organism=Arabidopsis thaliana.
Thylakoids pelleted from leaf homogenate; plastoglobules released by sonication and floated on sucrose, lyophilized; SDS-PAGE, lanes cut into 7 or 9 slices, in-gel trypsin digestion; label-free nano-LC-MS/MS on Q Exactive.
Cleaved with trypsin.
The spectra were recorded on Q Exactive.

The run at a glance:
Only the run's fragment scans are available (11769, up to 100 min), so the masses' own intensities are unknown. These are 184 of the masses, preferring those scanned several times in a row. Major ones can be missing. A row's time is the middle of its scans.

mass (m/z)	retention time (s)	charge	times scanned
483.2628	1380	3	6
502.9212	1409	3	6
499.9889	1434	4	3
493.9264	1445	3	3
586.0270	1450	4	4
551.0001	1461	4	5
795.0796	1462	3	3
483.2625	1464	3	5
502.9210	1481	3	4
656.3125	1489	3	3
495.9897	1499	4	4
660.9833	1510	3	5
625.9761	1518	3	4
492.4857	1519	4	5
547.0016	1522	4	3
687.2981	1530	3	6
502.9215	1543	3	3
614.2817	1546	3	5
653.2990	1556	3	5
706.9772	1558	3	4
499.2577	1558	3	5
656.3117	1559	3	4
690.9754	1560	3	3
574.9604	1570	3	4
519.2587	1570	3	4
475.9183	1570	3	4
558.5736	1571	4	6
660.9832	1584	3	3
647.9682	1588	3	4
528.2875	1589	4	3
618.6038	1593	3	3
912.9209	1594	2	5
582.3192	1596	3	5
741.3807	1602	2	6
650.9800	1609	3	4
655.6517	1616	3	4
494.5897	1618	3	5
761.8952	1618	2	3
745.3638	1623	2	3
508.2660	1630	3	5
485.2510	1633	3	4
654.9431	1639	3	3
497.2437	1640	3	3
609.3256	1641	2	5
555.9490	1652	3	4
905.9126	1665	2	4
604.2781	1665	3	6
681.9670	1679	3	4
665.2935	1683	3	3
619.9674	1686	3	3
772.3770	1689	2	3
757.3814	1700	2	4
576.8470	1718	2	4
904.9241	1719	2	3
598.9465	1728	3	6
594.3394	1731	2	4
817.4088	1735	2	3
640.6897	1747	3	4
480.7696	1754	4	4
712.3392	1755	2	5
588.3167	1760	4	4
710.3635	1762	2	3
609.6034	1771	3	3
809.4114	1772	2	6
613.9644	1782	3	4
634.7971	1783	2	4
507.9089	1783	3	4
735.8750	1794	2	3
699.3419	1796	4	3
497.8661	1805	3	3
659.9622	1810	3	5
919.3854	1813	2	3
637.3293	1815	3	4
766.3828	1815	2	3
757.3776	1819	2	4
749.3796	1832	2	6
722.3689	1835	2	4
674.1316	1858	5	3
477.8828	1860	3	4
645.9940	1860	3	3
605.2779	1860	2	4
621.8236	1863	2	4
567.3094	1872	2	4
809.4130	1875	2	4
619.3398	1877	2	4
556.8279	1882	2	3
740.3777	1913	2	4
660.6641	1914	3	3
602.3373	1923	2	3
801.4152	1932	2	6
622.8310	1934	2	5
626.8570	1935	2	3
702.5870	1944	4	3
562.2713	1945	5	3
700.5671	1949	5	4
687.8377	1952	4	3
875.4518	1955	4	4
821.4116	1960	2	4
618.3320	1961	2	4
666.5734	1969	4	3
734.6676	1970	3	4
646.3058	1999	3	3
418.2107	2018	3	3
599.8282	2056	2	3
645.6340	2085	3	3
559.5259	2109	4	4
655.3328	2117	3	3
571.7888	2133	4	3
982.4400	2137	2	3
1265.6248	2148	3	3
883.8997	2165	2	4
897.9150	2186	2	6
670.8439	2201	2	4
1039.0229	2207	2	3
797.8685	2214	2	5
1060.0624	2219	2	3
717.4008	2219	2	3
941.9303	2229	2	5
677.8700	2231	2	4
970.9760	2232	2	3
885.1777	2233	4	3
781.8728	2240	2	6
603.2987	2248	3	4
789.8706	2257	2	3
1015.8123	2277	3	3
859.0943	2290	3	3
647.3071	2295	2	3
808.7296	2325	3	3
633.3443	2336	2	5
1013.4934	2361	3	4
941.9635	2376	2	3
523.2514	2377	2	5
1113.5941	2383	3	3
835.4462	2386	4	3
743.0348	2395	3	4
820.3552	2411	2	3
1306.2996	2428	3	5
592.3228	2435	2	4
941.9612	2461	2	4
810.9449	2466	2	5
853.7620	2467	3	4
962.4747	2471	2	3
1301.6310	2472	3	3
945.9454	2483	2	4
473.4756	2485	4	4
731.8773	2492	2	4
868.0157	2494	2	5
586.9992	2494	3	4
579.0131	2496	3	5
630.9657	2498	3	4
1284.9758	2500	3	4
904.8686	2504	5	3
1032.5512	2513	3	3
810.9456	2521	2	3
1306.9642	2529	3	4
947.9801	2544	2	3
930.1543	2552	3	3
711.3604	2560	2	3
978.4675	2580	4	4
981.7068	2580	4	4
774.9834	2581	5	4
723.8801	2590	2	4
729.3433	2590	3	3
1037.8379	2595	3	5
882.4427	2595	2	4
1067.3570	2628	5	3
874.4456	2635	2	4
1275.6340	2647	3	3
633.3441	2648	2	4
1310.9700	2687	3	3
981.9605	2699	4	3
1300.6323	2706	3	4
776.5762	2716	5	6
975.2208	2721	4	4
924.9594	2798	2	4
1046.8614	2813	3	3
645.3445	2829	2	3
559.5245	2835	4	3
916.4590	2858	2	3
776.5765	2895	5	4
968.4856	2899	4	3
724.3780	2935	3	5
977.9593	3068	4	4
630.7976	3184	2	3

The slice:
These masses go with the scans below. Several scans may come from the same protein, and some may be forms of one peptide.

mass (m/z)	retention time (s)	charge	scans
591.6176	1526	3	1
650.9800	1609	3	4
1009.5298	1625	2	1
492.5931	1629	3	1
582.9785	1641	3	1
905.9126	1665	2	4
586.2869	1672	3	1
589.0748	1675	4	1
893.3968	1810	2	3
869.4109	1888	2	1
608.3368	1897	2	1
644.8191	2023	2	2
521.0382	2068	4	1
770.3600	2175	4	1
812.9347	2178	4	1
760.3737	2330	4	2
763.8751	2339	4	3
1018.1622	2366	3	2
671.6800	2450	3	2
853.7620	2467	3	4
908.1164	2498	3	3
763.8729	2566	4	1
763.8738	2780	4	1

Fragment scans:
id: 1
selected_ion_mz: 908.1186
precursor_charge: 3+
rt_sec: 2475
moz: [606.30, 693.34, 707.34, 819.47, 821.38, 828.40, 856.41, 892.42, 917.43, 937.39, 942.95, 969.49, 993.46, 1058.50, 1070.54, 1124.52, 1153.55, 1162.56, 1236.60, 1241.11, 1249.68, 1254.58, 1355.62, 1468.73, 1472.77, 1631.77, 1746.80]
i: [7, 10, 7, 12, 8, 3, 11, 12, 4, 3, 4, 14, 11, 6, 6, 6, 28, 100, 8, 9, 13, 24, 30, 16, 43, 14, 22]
Rank 1: ELGVPIVMHDYLTGGFTANTSLSHY
Probability: 0.90
From: Ribulose bisphosphate carboxylase large chain (rbcL, O03042)
Peaks accounted for:
y21(2+)	1162.56
y13	1355.62
y21-18(2+)	1153.55
y12	1254.58
y16	1746.80
b13	1468.73
y15	1631.77
y8	892.42
y9	993.46
internal PIVMHD	693.34
y7	821.38
b11-18	1236.60
y5	606.30
y6	707.34

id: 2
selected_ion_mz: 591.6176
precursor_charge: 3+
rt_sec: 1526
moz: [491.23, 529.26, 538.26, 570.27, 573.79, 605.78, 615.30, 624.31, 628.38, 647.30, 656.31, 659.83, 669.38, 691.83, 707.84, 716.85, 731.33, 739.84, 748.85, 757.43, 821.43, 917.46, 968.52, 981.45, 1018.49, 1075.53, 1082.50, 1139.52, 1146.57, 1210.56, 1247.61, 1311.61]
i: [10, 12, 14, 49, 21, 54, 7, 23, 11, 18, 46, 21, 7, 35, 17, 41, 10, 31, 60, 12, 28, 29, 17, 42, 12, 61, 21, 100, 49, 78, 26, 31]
Rank 1: YLNATAGTC[+57.0215]EEM[+15.9949]IKR
Probability: 0.50
Other contenders: YLNATAGTC[+57.0215]EEM[+15.9949]LKR (prob. 0.50)
The sequence fits with Ile and with Leu.
From: Ribulose bisphosphate carboxylase large chain (rbcL, O03042) (or a close relative)
Fragments explained for the leading candidate:
y9	1139.52
y10	1210.56
y9-64	1075.53
y13(2+)	748.85
y10(2+)	605.78
y10-64	1146.57
y9(2+)	570.27
y11(2+)	656.31
y7	981.45
y13-64(2+)	716.85
y12(2+)	691.83
y13-18(2+)	739.84
y11	1311.61
y7-64	917.46
y6	821.43
y11-64	1247.61
y11-64(2+)	624.31
y10-64(2+)	573.79
y8	1082.50
y12-64(2+)	659.83
y11-18(2+)	647.30
y9-64(2+)	538.26
y5-64	628.38
y7(2+)	491.23

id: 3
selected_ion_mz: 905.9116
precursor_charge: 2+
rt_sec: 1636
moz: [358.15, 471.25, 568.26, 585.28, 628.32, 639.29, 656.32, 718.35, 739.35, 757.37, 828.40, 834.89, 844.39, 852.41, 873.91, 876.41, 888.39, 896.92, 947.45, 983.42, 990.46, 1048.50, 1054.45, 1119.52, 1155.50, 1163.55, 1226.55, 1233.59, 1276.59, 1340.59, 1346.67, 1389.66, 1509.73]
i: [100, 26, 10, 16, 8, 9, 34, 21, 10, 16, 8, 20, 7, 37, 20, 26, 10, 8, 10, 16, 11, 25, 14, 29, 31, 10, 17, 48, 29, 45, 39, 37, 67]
Rank 1: GHYLNATAGTC[+57.0215]EEM[+15.9949]IK
Probability: 0.45
Other contenders: GHYLNATAGTC[+57.0215]EEM[+15.9949]LK (prob. 0.45)
The sequence fits with Ile and with Leu.
From: Ribulose bisphosphate carboxylase large chain (rbcL, O03042) (or a close relative)
Fragments explained for the leading candidate:
b3	358.15
y12	1340.59
y13-64	1389.66
b6	656.32
y10	1155.50
y12-64	1276.59
prec-64(2+)	873.91
y11	1226.55
y8	983.42
b5	585.28
b7	757.37
y9	1054.45
y9-64	990.46
b5-17	568.26
b7-18	739.35
b6-17	639.29
b8	828.40
a6	628.32
prec-18(2+)	896.92

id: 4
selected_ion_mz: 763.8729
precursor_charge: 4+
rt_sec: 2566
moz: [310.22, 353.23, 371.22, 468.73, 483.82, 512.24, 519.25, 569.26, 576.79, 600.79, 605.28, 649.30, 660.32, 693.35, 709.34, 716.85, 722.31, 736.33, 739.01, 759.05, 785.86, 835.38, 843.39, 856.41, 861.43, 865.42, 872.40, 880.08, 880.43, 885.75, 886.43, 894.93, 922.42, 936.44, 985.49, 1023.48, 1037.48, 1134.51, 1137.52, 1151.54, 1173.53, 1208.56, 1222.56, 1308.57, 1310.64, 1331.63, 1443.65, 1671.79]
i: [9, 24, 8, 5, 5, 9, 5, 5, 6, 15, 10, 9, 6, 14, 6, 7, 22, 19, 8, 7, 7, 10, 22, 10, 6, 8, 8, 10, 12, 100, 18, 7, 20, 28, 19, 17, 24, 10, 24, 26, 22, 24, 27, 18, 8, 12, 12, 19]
Rank 1: ELGVPIVMHDYLTGGFTANTSLSHYC[+71.0371]R
Probability: 0.35
From: Ribulose bisphosphate carboxylase large chain (rbcL, O03042), if the peptide is right
Peaks accounted for:
y7	936.44
y10	1222.56
y9	1151.54
y8	1037.48
y15(2+)	843.39
y5	736.33
y9-17	1134.51
y4	649.30
b16(2+)	865.42
y8(2+)	519.25

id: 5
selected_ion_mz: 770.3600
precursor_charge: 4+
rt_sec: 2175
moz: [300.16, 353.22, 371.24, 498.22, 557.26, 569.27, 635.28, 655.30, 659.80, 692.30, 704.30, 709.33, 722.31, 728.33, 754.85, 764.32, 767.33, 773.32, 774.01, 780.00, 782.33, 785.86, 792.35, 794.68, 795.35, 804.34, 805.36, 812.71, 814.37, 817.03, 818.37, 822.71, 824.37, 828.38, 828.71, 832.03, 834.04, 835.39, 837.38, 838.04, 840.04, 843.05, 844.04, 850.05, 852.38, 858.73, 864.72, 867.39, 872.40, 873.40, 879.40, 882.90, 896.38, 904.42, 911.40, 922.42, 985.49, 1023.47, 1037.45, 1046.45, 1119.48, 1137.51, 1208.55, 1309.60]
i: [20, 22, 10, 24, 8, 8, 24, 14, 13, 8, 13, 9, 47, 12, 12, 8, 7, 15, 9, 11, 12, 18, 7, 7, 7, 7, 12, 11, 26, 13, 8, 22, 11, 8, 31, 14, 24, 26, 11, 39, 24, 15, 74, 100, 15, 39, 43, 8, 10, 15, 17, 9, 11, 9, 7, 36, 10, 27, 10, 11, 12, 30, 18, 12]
Rank 1: ELGVPIVM[+15.9949]HDYLTGGFTANTSLSHYC[+57.0215]R, carrying an aluminium ion in place of three protons (+23.958 Da) at an undetermined site
Probability: 0.30
Other contenders: ELGVPIVMH[+15.9949]DYLTGGFTANTSLSHYC[+57.0215]R with an aluminium ion in place of three protons (+23.958 Da); the site is not settled (prob. 0.05)
Localization is not certain.
From: Ribulose bisphosphate carboxylase large chain (rbcL, O03042), if the peptide is right
Fragments explained for the leading candidate:
y5	722.31
y7	922.42
y9	1137.51
y8	1023.47
y6	835.39
y4	635.28
y3	498.22
b3	300.16
y14(2+)	785.86
y10	1208.55
y11(2+)	655.30
y5-18	704.30
y11	1309.60
b13(2+)	754.85
y7-18	904.42
y9(2+)	569.27
b10-18(2+)	557.26
y6-17	818.37

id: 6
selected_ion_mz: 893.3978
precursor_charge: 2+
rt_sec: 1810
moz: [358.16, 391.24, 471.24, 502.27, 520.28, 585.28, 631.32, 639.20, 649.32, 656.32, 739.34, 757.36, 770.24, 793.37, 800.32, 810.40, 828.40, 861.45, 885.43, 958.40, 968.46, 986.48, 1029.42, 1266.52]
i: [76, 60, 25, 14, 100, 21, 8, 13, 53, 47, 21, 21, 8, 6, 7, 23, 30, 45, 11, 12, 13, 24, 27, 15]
Rank 1: GHYLNATAGTC[+47.9847]EEMIK
Probability: 0.45
Other contenders: GHYLNATAGTC[+47.9847]EEMLK (prob. 0.45)
The sequence fits with Ile and with Leu.
From: Ribulose bisphosphate carboxylase large chain (rbcL, O03042) (or a close relative)
Fragments explained for the leading candidate:
y4	520.28
y3	391.24
y5	649.32
b6	656.32
b8	828.40
y9	1029.42
b4	471.24
b10	986.48
b8-18	810.40
b5	585.28
b7	757.36
b12	1266.52
y4-18	502.27
b10-18	968.46
y8	958.40
b9	885.43
y5-18	631.32
y6	800.32

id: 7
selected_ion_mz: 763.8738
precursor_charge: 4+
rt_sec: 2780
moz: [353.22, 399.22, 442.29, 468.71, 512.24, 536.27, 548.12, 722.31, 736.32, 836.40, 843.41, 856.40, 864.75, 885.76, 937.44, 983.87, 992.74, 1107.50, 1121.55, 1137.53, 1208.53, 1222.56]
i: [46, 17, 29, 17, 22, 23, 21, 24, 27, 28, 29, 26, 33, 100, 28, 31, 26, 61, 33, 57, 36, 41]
Rank 1: unknown

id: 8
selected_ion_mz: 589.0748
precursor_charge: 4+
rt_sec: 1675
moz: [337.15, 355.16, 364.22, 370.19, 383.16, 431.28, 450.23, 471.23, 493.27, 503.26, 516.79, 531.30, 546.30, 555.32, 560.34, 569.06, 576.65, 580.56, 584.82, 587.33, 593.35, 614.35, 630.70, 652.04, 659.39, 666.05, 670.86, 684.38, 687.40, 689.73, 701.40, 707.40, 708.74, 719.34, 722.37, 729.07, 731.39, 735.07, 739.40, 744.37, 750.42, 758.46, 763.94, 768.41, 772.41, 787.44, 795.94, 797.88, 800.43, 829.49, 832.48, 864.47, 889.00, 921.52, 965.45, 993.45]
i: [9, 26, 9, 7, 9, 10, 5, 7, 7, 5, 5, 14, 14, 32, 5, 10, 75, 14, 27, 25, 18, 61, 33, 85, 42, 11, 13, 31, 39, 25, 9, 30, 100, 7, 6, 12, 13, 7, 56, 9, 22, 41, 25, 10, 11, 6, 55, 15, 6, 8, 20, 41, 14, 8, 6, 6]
Rank 1: DNGLLLHIHRAM[+15.9949]HAVIDRQK
Probability: 0.99
From: Ribulose bisphosphate carboxylase large chain (rbcL, O03042)
Peaks accounted for:
y18(3+)	708.74
y16(3+)	652.04
y14(3+)	576.65
y15(3+)	614.35
y12(2+)	739.40
y13(2+)	795.94
y5	659.39
y14(2+)	864.47
y6	758.46
y12-64(2+)	707.40
prec-17(4+)	584.82
y13-64(2+)	763.94
y17(3+)	689.73
y4	546.30
y11(2+)	670.86
y3	431.28
b4-17	383.16
y7	829.49
y12(3+)	493.27
y13-17(2+)	787.44

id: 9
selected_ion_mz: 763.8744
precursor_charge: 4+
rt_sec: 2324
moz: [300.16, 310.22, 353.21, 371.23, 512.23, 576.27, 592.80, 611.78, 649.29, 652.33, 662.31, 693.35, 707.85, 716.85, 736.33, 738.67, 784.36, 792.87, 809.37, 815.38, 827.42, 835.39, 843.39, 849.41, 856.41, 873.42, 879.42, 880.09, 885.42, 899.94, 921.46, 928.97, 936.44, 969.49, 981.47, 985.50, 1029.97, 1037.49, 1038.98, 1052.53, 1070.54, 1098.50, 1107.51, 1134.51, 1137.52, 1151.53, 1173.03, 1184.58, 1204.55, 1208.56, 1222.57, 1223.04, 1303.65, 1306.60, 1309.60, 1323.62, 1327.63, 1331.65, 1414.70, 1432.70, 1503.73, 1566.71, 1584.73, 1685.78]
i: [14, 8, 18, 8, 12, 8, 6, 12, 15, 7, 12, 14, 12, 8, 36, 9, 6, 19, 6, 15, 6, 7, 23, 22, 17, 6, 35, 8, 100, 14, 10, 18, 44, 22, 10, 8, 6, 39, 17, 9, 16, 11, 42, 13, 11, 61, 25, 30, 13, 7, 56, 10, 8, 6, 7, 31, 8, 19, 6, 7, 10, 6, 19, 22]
Relative to scan 1, this peptide measures about 330.13 Da heavier. Shifted by that mass: that scan's y5 to 936.44 (y7 here), y6 to 1037.49 (y8 here), y7 to 1151.53 (y9 here), y8 to 1222.57 (y10 here), y9 to 1323.62 (y11 here).
Rank 1: ELGVPIVMHDYLTGGFTANTSLSHYC[+57.0215]R[+14.0157]
Probability: 0.90
From: Ribulose bisphosphate carboxylase large chain (rbcL, O03042)
Peaks accounted for:
y23(3+)	885.42
y9	1151.53
y10	1222.57
y7	936.44
y19(2+)	1107.51
y8	1037.49
y5	736.33
y11	1323.62
y20(2+)	1173.03
y15(2+)	843.39
y6	849.41
y15	1685.78
y14	1584.73
y14(2+)	792.87
y18(2+)	1038.98
y21(3+)	815.38
y4	649.29
b3	300.16
y16(2+)	899.94
internal PIVMHD	693.35
y9-17	1134.51
y10-18	1204.55
y11(2+)	662.31
y3	512.23
y10(2+)	611.78
y19-18(2+)	1098.50
y17(2+)	981.47
y19(3+)	738.67
y9(2+)	576.27
y23(2+)	1327.63
y18-18(2+)	1029.97
y11-17	1306.60
y14-17(2+)	784.36
y14-18	1566.71

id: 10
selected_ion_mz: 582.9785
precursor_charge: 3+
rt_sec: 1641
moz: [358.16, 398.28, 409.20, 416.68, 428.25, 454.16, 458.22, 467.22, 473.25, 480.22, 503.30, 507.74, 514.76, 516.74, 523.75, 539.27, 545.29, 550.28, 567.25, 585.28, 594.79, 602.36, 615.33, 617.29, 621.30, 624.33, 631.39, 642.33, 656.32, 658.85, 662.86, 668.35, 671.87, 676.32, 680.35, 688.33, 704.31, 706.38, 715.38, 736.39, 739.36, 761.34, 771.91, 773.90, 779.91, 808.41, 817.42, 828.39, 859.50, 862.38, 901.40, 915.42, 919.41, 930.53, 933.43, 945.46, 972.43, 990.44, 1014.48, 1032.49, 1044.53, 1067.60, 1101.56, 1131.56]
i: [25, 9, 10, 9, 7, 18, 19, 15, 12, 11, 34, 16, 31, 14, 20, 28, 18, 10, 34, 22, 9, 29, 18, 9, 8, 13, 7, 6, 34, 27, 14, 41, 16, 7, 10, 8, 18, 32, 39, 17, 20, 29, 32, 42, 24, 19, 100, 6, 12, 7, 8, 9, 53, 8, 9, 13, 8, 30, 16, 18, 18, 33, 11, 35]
Rank 1: LSGGDHIHAGTVVGKLEG
Probability: 0.99
From: Ribulose bisphosphate carboxylase large chain (rbcL, O03042)
Peaks accounted for:
y17(2+)	817.42
y16(2+)	773.90
b15(2+)	715.38
b6	567.25
y11	1067.60
b16(2+)	771.91
b15-18(2+)	706.38
b11-18(2+)	514.76
y6	602.36
b11(2+)	523.75
y17-18(2+)	808.41
y17(3+)	545.29
y15-18(2+)	736.39
b10	945.46
y9	859.50
b8(2+)	409.20
b7	680.35
y10	930.53
y4-18	428.25
b14-18(2+)	642.33

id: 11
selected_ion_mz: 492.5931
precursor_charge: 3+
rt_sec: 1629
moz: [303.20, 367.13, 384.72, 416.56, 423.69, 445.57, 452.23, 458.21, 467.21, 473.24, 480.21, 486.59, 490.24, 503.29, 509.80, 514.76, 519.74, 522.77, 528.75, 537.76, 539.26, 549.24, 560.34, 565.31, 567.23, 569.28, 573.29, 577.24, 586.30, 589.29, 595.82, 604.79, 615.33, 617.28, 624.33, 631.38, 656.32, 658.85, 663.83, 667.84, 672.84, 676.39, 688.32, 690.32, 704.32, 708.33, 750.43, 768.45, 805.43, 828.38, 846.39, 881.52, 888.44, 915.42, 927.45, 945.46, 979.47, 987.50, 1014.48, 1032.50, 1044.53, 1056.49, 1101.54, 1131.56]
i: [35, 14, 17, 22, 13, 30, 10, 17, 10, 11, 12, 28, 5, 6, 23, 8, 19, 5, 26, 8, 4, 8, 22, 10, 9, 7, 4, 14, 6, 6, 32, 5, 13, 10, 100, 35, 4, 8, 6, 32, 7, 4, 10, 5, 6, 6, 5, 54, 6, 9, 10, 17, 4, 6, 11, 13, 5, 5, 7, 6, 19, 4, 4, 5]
Rank 1: [+27.9949]-LSGGDHIHAGTVVGK
Probability: 0.80
Other contenders: LS[+27.9949]GGDHIHAGTVVGK (prob. 0.05)
Localization is not certain.
From: Ribulose bisphosphate carboxylase large chain (rbcL, O03042)
Fragments explained for the leading candidate:
y13(2+)	624.33
y8	768.45
y7	631.38
y3	303.20
y14(2+)	667.84
y12(2+)	595.82
y14(3+)	445.57
prec-18(3+)	486.59
b11-18(2+)	528.75
y10(2+)	509.80
y13(3+)	416.56
y6	560.34
y8(2+)	384.72
y9	881.52
b6-18	577.24
y13-18(2+)	615.33
b11(2+)	537.76
y14-18(2+)	658.85
b7	708.33
b7-18	690.32
y8-18	750.43
b11-18	1056.49

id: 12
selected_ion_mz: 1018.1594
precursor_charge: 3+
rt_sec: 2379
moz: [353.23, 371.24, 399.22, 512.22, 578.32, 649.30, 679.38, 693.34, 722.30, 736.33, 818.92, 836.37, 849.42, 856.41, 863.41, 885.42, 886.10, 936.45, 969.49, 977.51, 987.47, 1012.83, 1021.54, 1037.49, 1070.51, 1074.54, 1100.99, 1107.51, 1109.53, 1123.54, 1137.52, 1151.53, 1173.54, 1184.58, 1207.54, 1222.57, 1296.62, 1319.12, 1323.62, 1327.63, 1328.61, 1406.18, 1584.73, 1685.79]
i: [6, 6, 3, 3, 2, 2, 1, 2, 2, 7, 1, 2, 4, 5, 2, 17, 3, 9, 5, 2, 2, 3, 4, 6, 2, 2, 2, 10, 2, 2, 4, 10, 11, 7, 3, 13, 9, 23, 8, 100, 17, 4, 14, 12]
Rank 1: ELGVPIVMHDYLTGGFTANTSLSHYC[+57.0215]R[+14.0157]
Probability: 0.40
From: Ribulose bisphosphate carboxylase large chain (rbcL, O03042), if the peptide is right
Peaks accounted for:
y23(2+)	1327.63
y23-17(2+)	1319.12
y14	1584.73
y10	1222.57
y15	1685.79
y9	1151.53
y19(2+)	1107.51
y7	936.45
y11	1323.62
y5	736.33
y8	1037.49
y6	849.42
b4	399.22
internal PIVMHD	693.34
y4	649.30
internal PIVMH	578.32

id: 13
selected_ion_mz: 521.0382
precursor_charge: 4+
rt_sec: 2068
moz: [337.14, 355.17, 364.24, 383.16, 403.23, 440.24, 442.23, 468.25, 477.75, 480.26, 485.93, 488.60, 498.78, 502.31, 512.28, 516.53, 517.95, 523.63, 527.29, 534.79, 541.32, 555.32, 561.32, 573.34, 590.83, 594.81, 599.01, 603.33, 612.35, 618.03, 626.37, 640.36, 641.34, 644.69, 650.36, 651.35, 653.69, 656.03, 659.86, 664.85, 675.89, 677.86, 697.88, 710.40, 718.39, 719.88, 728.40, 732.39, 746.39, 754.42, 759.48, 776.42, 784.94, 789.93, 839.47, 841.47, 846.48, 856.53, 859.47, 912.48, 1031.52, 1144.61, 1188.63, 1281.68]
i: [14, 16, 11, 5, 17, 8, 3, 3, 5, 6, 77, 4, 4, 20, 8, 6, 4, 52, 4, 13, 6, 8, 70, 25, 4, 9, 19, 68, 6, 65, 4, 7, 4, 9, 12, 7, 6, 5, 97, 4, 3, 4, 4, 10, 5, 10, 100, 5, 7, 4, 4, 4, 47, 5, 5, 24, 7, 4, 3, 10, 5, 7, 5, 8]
Against scan 8, this peptide measures about 272.15 Da lighter. Moved by the same mass, divided by the ion's charge: that scan's y11(2+) to 534.79 (y9(2+) here), y12(2+) to 603.33 (y10(2+) here), y13(2+) to 659.86 (y11(2+) here), y14(2+) to 728.40 (y12(2+) here), y14(3+) to 485.93 (y12(3+) here).
Rank 1: DNGLLLHIHRAMHAVIDR
Probability: 0.99
From: Ribulose bisphosphate carboxylase large chain (rbcL, O03042)
Peaks accounted for:
y12(2+)	728.40
y11(2+)	659.86
y12(3+)	485.93
y14(3+)	561.32
y10(2+)	603.33
y16(3+)	618.03
y13(3+)	523.63
y13(2+)	784.94
y5	573.34
y14(2+)	841.47
y4	502.31
y15(3+)	599.01
y3	403.23
y9(2+)	534.79
y12-17(2+)	719.88
y6	710.40
y8	912.48
y10-17(2+)	594.81
y5-18	555.32
y11(3+)	440.24
y11-17(2+)	651.35
b7-17	746.39
prec-18(4+)	516.53
b11-17(2+)	612.35
y10-17	1188.63
y17(3+)	656.03
b4-17	383.16
y13-17(2+)	776.42
b12-17(2+)	677.86
b14(3+)	527.29
b9-17(2+)	498.78
b8-17	859.47

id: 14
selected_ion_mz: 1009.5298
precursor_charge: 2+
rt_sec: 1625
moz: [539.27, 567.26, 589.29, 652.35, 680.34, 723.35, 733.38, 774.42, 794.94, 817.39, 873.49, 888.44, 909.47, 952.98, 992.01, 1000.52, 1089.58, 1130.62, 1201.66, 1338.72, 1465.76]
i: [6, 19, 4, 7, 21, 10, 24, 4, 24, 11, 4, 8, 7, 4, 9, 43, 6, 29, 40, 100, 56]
Compared with scan 10, the neutral mass is about 271.13 Da heavier. The peaks in common include that scan's b6 and b7. Shifted by that mass, divided by the ion's charge: that scan's y6 to 873.49 (y8 here), y9 to 1130.62 (y11 here), y10 to 1201.66 (y12 here), y11 to 1338.72 (y13 here), y16(2+) to 909.47 (y18(2+) here).
Rank 1: LSGGDHIHAGTVVGKLEGDR
Probability: 0.99
From: Ribulose bisphosphate carboxylase large chain (rbcL, O03042)
Peaks accounted for:
y13	1338.72
prec-18(2+)	1000.52
y12	1201.66
y11	1130.62
y15(2+)	794.94
b7	680.34
b6	567.26
b8	817.39
b9	888.44
a7	652.35
y18(2+)	909.47
y8	873.49
y7	774.42
y5	589.29
y19(2+)	952.98

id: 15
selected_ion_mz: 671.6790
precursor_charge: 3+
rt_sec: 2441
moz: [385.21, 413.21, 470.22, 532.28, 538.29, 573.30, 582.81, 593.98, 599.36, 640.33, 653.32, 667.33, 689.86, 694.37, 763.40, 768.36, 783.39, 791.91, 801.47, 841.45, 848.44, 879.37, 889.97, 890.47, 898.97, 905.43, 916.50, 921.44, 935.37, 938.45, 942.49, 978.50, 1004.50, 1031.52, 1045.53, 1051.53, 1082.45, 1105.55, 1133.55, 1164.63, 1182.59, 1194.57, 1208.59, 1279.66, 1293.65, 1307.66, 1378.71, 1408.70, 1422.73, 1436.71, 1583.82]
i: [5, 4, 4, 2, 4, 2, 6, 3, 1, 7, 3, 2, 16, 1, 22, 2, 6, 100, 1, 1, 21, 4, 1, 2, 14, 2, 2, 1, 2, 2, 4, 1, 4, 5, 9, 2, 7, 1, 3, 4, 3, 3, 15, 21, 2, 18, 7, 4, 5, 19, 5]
Rank 1: ESTLGFVDLLR[+14.0157]DDYVEK
Probability: 0.40
Other contenders: ESTLGFVDLLRDD[+14.0157]YVEK (prob. 0.20); ESTLGFVDLLRD[+14.0157]DYVEK (prob. 0.20); ESTLGFVDLLRDDYVE[+14.0157]K (prob. 0.05)
Localization is not certain.
From: Ribulose bisphosphate carboxylase large chain (rbcL, O03042)
Fragments explained for the leading candidate:
y13(2+)	791.91
y12(2+)	763.40
y10	1279.66
y14(2+)	848.44
y11(2+)	689.86
y15(2+)	898.97
y10(2+)	640.33
y11	1378.71
y9(2+)	582.81
y13-17(2+)	783.39
b4-18	413.21
y16(2+)	942.49
b5-18	470.22
y9	1164.63
y4	538.29
y5	653.32
y15-17(2+)	890.47
y8	1051.53
y7	938.45
y15-18(2+)	889.97
y7-17	921.44

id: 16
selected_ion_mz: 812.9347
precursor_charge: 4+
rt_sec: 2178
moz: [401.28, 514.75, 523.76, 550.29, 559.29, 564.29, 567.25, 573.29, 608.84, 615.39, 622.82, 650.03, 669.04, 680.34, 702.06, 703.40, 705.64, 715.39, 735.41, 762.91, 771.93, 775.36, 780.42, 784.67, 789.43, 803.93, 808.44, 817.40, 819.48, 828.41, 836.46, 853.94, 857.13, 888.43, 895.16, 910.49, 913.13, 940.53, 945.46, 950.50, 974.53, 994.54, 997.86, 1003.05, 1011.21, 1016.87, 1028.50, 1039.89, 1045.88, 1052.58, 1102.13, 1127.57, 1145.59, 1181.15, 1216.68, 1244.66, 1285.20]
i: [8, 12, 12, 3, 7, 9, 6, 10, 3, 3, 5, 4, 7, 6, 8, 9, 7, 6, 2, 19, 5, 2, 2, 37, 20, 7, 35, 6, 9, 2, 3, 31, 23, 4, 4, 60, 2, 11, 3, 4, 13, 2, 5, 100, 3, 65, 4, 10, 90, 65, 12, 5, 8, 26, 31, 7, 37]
Against scan 14, this peptide measures about 1230.66 Da heavier. The peaks in common include that scan's b6, b7, b8 and b9.
Rank 1: LSGGDHIHAGTVVGKLEGDRESTLGFVDLLR
Probability: 0.99
From: Ribulose bisphosphate carboxylase large chain (rbcL, O03042)
Peaks accounted for:
y18(2+)	1003.05
y30(3+)	1045.88
y29(3+)	1016.87
y19(2+)	1052.58
y16(2+)	910.49
y24(2+)	1285.20
prec-18(4+)	808.44
y15(2+)	853.94
y23(2+)	1216.68
y22(2+)	1181.15
y24(3+)	857.13
y14(2+)	789.43
b16-18(2+)	762.91
y17(2+)	974.53
y20(2+)	1102.13
b11-18(2+)	514.75
b11(2+)	523.76
y26(3+)	940.53
b12(2+)	573.29
y12(2+)	703.40
b12-18(2+)	564.29
y7	819.48
y3	401.28
b12	1145.59
y19(3+)	702.06
b13	1244.66
y18(3+)	669.04
b15(2+)	715.39
b8	817.40
b7	680.34
b6	567.25
b13(2+)	622.82
y28(3+)	997.86
b16(2+)	771.93
b12-18	1127.57
y17(3+)	650.03
b9	888.43
b11-18	1028.50
b17(2+)	836.46
y5	615.39
b10	945.46
y14-18(2+)	780.42
y18-17(2+)	994.54

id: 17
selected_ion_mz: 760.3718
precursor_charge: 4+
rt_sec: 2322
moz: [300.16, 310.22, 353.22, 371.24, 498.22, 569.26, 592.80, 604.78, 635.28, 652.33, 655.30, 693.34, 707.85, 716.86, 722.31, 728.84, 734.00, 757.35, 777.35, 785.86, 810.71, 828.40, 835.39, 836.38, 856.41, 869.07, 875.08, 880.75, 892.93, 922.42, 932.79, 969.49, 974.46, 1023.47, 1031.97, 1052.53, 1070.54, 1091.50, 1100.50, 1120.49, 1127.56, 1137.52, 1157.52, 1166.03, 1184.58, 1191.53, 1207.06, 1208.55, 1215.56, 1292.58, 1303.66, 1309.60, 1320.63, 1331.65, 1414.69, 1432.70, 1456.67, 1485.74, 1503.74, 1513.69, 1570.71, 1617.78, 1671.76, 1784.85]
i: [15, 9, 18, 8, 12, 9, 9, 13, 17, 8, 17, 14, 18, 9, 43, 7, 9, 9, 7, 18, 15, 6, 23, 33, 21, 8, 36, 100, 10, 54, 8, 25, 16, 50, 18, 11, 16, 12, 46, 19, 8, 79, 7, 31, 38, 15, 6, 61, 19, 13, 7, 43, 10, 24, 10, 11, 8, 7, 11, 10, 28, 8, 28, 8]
Against scan 9, this peptide measures about 14.01 Da lighter. The peaks in common include scan 9's b3. Moved by the same mass: scan 9's y3 to 498.22, y4 to 635.28, y5 to 722.31, y6 to 835.39, y7 to 922.42.
Rank 1: ELGVPIVMHDYLTGGFTANTSLSHYC[+57.0215]R
Probability: 0.99
From: Ribulose bisphosphate carboxylase large chain (rbcL, O03042)
Peaks accounted for:
y23(3+)	880.75
y9	1137.52
y10	1208.55
y7	922.42
y8	1023.47
y19(2+)	1100.50
y11	1309.60
y5	722.31
y15(2+)	836.38
y20(2+)	1166.03
y14	1570.71
y15	1671.76
y6	835.39
y9-17	1120.49
y21(2+)	1215.56
y14(2+)	785.86
y18(2+)	1031.97
y11(2+)	655.30
y4	635.28
y17(2+)	974.46
y21(3+)	810.71
b3	300.16
y10-17	1191.53
internal PIVMHD	693.34
y10(2+)	604.78
y11-17	1292.58
y3	498.22
y19-18(2+)	1091.50
y16(2+)	892.93
y23(2+)	1320.63
y13	1513.69
y13(2+)	757.35
internal VPI	310.22
y9(2+)	569.26
y19(3+)	734.00
y16	1784.85
y12	1456.67
y25(3+)	932.79
y14-17(2+)	777.35
y12(2+)	728.84
y20-17(2+)	1157.52

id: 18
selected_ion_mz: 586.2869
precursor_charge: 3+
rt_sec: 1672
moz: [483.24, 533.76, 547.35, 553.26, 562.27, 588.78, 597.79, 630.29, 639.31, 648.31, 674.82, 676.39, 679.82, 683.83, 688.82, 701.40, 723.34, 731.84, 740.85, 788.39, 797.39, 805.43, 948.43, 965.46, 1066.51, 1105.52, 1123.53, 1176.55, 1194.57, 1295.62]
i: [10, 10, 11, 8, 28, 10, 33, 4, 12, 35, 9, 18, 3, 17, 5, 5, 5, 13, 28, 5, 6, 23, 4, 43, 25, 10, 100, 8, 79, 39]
Rank 1: YLNATAGTC[+57.0215]EEMIKR
Probability: 0.50
Other contenders: YLNATAGTC[+57.0215]EEMLKR (prob. 0.50)
The sequence fits with Ile and with Leu.
From: Ribulose bisphosphate carboxylase large chain (rbcL, O03042) (or a close relative)
Fragments explained for the leading candidate:
y9	1123.53
y10	1194.57
y7	965.46
y11	1295.62
y11(2+)	648.31
y10(2+)	597.79
y13(2+)	740.85
y9(2+)	562.27
y8	1066.51
y6	805.43
y5	676.39
y12(2+)	683.83
y13-18(2+)	731.84
y11-18(2+)	639.31
y9-18	1105.52
y8(2+)	533.76
y7(2+)	483.24
y10-18(2+)	588.78
y12-18(2+)	674.82
y9-18(2+)	553.26
y10-18	1176.55
y14(2+)	797.39
y7-17	948.43

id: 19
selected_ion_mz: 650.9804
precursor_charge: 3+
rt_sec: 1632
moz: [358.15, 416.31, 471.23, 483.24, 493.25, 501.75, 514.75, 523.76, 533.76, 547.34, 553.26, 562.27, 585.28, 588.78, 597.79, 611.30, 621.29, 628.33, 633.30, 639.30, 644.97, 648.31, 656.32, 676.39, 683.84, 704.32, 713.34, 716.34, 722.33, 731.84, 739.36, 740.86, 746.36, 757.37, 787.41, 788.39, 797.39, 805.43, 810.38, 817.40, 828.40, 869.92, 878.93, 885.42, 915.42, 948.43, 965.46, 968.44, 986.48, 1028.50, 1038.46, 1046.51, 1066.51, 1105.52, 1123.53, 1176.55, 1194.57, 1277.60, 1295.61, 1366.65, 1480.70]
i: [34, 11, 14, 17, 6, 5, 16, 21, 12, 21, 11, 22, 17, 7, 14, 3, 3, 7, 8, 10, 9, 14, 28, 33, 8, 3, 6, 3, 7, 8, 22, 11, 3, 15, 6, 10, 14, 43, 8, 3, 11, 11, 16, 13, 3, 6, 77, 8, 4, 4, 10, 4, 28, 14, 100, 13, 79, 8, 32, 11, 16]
Rank 1: GHYLNATAGTC[+57.0215]EEMIKR
Probability: 0.50
Other contenders: GHYLNATAGTC[+57.0215]EEMLKR (prob. 0.50)
The sequence fits with Ile and with Leu.
From: Ribulose bisphosphate carboxylase large chain (rbcL, O03042) (or a close relative)
Fragments explained for the leading candidate:
y9	1123.53
y10	1194.57
y7	965.46
y6	805.43
b3	358.15
y5	676.39
y11	1295.61
b6	656.32
y8	1066.51
y9(2+)	562.27
b7-18	739.36
y4	547.34
b5	585.28
y7(2+)	483.24
y15(2+)	878.93
y13	1480.70
b7	757.37
y11(2+)	648.31
y9-18	1105.52
b4	471.23
y14(2+)	797.39
y10(2+)	597.79
b9	885.42
y10-18	1176.55
y8(2+)	533.76
b8	828.40
y9-18(2+)	553.26
y12	1366.65
y15-18(2+)	869.92
y13(2+)	740.86
y11-18(2+)	639.30
y6-17	788.39
prec-18(3+)	644.97
y11-18	1277.60
y12(2+)	683.84
b8-18	810.38
y13-18(2+)	731.84
y10-18(2+)	588.78
y7-17	948.43
y6-18	787.41
b10	986.48

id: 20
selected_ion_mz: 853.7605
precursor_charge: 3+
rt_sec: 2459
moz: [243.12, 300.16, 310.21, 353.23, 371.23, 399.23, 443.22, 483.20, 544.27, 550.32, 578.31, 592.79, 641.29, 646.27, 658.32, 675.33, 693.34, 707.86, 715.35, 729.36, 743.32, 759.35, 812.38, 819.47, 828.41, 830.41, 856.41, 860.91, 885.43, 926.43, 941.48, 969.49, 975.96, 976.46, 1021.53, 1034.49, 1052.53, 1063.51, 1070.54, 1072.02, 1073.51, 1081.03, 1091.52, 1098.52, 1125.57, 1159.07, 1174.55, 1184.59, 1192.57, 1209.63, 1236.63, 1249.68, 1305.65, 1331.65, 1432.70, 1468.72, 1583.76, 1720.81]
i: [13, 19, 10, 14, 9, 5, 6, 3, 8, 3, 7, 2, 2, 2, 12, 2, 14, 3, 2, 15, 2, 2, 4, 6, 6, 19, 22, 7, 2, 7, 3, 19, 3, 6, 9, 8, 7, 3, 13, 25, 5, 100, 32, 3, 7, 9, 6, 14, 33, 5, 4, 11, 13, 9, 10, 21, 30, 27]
Relative to scan 1, the neutral mass is about 163.07 Da lighter. Moved by the same mass: that scan's y5 to 443.22 (y4 here), y6 to 544.27 (y5 here), y7 to 658.32 (y6 here), y8 to 729.36 (y7 here), y9 to 830.41 (y8 here).
Rank 1: ELGVPIVMHDYLTGGFTANTSLSH
Probability: 0.99
From: Ribulose bisphosphate carboxylase large chain (rbcL, O03042)
Peaks accounted for:
y20(2+)	1081.03
y12	1192.57
y11	1091.52
y15	1583.76
y16	1720.81
y20-18(2+)	1072.02
y14	1468.72
y8	830.41
y7	729.36
internal PIVMHD	693.34
y13	1305.65
y6	658.32
internal VPI	310.21
b22(2+)	1159.07
a4	371.23
y5	544.27
y10	1034.49
y16(2+)	860.91
y17(2+)	926.43
y4	443.22
y12-18	1174.55
y11-18	1073.51
b4	399.23
b11-18	1236.63
y8-18	812.38
internal VMHD	483.20
y18(2+)	975.96
y6-17	641.29

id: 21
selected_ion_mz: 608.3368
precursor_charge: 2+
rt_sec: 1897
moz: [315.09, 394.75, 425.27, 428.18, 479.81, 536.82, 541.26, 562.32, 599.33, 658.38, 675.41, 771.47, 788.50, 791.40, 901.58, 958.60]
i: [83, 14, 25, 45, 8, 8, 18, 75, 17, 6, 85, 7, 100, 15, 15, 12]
Rank 1: [+27.9949]-DNGLLLHIHR
Probability: 0.90
From: Ribulose bisphosphate carboxylase large chain (rbcL, O03042)
Peaks accounted for:
y6	788.50
y5	675.41
b3	315.09
y4	562.32
b4	428.18
y3	425.27
b5	541.26
prec-18(2+)	599.33
y7	901.58
b7	791.40
y6(2+)	394.75
y8	958.60
y9(2+)	536.82
y8(2+)	479.81
y6-17	771.47
y5-17	658.38

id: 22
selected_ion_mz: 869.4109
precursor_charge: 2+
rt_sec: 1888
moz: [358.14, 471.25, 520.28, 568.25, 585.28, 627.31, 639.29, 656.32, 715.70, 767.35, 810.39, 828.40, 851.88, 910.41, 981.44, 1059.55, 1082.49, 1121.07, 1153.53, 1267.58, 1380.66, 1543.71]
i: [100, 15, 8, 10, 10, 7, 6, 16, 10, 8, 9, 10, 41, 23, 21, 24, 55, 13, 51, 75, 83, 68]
Rank 1: GHYLNATAGTCEEMIK
Probability: 0.45
Other contenders: GHYLNATAGTCEEMLK (prob. 0.45)
The sequence fits with Ile and with Leu.
From: Ribulose bisphosphate carboxylase large chain (rbcL, O03042) (or a close relative)
Fragments explained for the leading candidate:
y13	1380.66
y12	1267.58
y14	1543.71
y10	1082.49
y11	1153.53
y8	910.41
y9	981.44
b6	656.32
b5	585.28
b8	828.40
b5-17	568.25
b8-18	810.39
y4	520.28
b6-17	639.29

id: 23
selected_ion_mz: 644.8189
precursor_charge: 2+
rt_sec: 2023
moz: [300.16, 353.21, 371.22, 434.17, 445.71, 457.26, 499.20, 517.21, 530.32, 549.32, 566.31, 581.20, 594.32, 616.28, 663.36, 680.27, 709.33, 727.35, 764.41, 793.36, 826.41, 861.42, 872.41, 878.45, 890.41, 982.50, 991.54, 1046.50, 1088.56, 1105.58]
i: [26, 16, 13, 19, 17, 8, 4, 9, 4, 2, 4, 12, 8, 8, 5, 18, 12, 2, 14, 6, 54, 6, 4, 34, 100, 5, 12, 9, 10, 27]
Rank 1: ELGVPIVM[+15.9949]HDY
Probability: 0.95
From: Ribulose bisphosphate carboxylase large chain (rbcL, O03042) (or a close relative)
Peaks accounted for:
y7	890.41
y7-64	826.41
y3	434.17
y5	680.27
y7(2+)	445.71
y4	581.20
internal PIVM[+15.9949]HD	709.33
y4-64	517.21
y9	1046.50
y5-64	616.28
y6	793.36
y7-18	872.41
internal VM[+15.9949]HD	499.20

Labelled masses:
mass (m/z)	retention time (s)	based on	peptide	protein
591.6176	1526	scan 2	YLNATAGTC[+57.0215]EEM[+15.9949]IKR (I or L uncertain)	rbcL (or a close relative)
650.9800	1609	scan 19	GHYLNATAGTC[+57.0215]EEMIKR (I or L uncertain)	rbcL (or a close relative)
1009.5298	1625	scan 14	LSGGDHIHAGTVVGKLEGDR	rbcL
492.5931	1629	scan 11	[+27.9949]-LSGGDHIHAGTVVGK (site uncertain)	rbcL
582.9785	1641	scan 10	LSGGDHIHAGTVVGKLEG	rbcL
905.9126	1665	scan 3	GHYLNATAGTC[+57.0215]EEM[+15.9949]IK (I or L uncertain)	rbcL (or a close relative)
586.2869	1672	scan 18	YLNATAGTC[+57.0215]EEMIKR (I or L uncertain)	rbcL (or a close relative)
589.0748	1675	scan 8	DNGLLLHIHRAM[+15.9949]HAVIDRQK	rbcL
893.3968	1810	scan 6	GHYLNATAGTC[+47.9847]EEMIK (I or L uncertain)	rbcL (or a close relative)
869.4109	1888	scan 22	GHYLNATAGTCEEMIK (I or L uncertain)	rbcL (or a close relative)
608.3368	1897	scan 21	[+27.9949]-DNGLLLHIHR	rbcL
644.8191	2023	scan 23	ELGVPIVM[+15.9949]HDY	rbcL (or a close relative)
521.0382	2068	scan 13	DNGLLLHIHRAMHAVIDR	rbcL
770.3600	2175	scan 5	ELGVPIVM[+15.9949]HDYLTGGFTANTSLSHYC[+57.0215]R, carrying an aluminium ion in place of three protons (+23.958 Da) at an undetermined site (only a guess)	rbcL, if the peptide is right
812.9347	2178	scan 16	LSGGDHIHAGTVVGKLEGDRESTLGFVDLLR	rbcL
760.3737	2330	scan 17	ELGVPIVMHDYLTGGFTANTSLSHYC[+57.0215]R	rbcL
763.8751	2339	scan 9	ELGVPIVMHDYLTGGFTANTSLSHYC[+57.0215]R[+14.0157]	rbcL
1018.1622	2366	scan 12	ELGVPIVMHDYLTGGFTANTSLSHYC[+57.0215]R[+14.0157] (only a guess)	rbcL, if the peptide is right
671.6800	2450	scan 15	ESTLGFVDLLR[+14.0157]DDYVEK (site uncertain)	rbcL
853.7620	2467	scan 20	ELGVPIVMHDYLTGGFTANTSLSH	rbcL
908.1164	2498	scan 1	ELGVPIVMHDYLTGGFTANTSLSHY	rbcL
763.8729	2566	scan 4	ELGVPIVMHDYLTGGFTANTSLSHYC[+71.0371]R (only a guess)	rbcL, if the peptide is right
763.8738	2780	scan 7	no label	-

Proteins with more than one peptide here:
- Scans 1, 2, 3, 6, 8, 9, 10, 11, 13, 14, 15, 16, 17, 18, 19, 20, 21, 22 and 23: 15 peptides of Ribulose bisphosphate carboxylase large chain (rbcL, O03042). These scans cover residues 237-253, 259-305 and 320-356 of its 479 residues. 4 of the peptides could also come from a close relative. Scans 4, 5 and 12 may belong here too.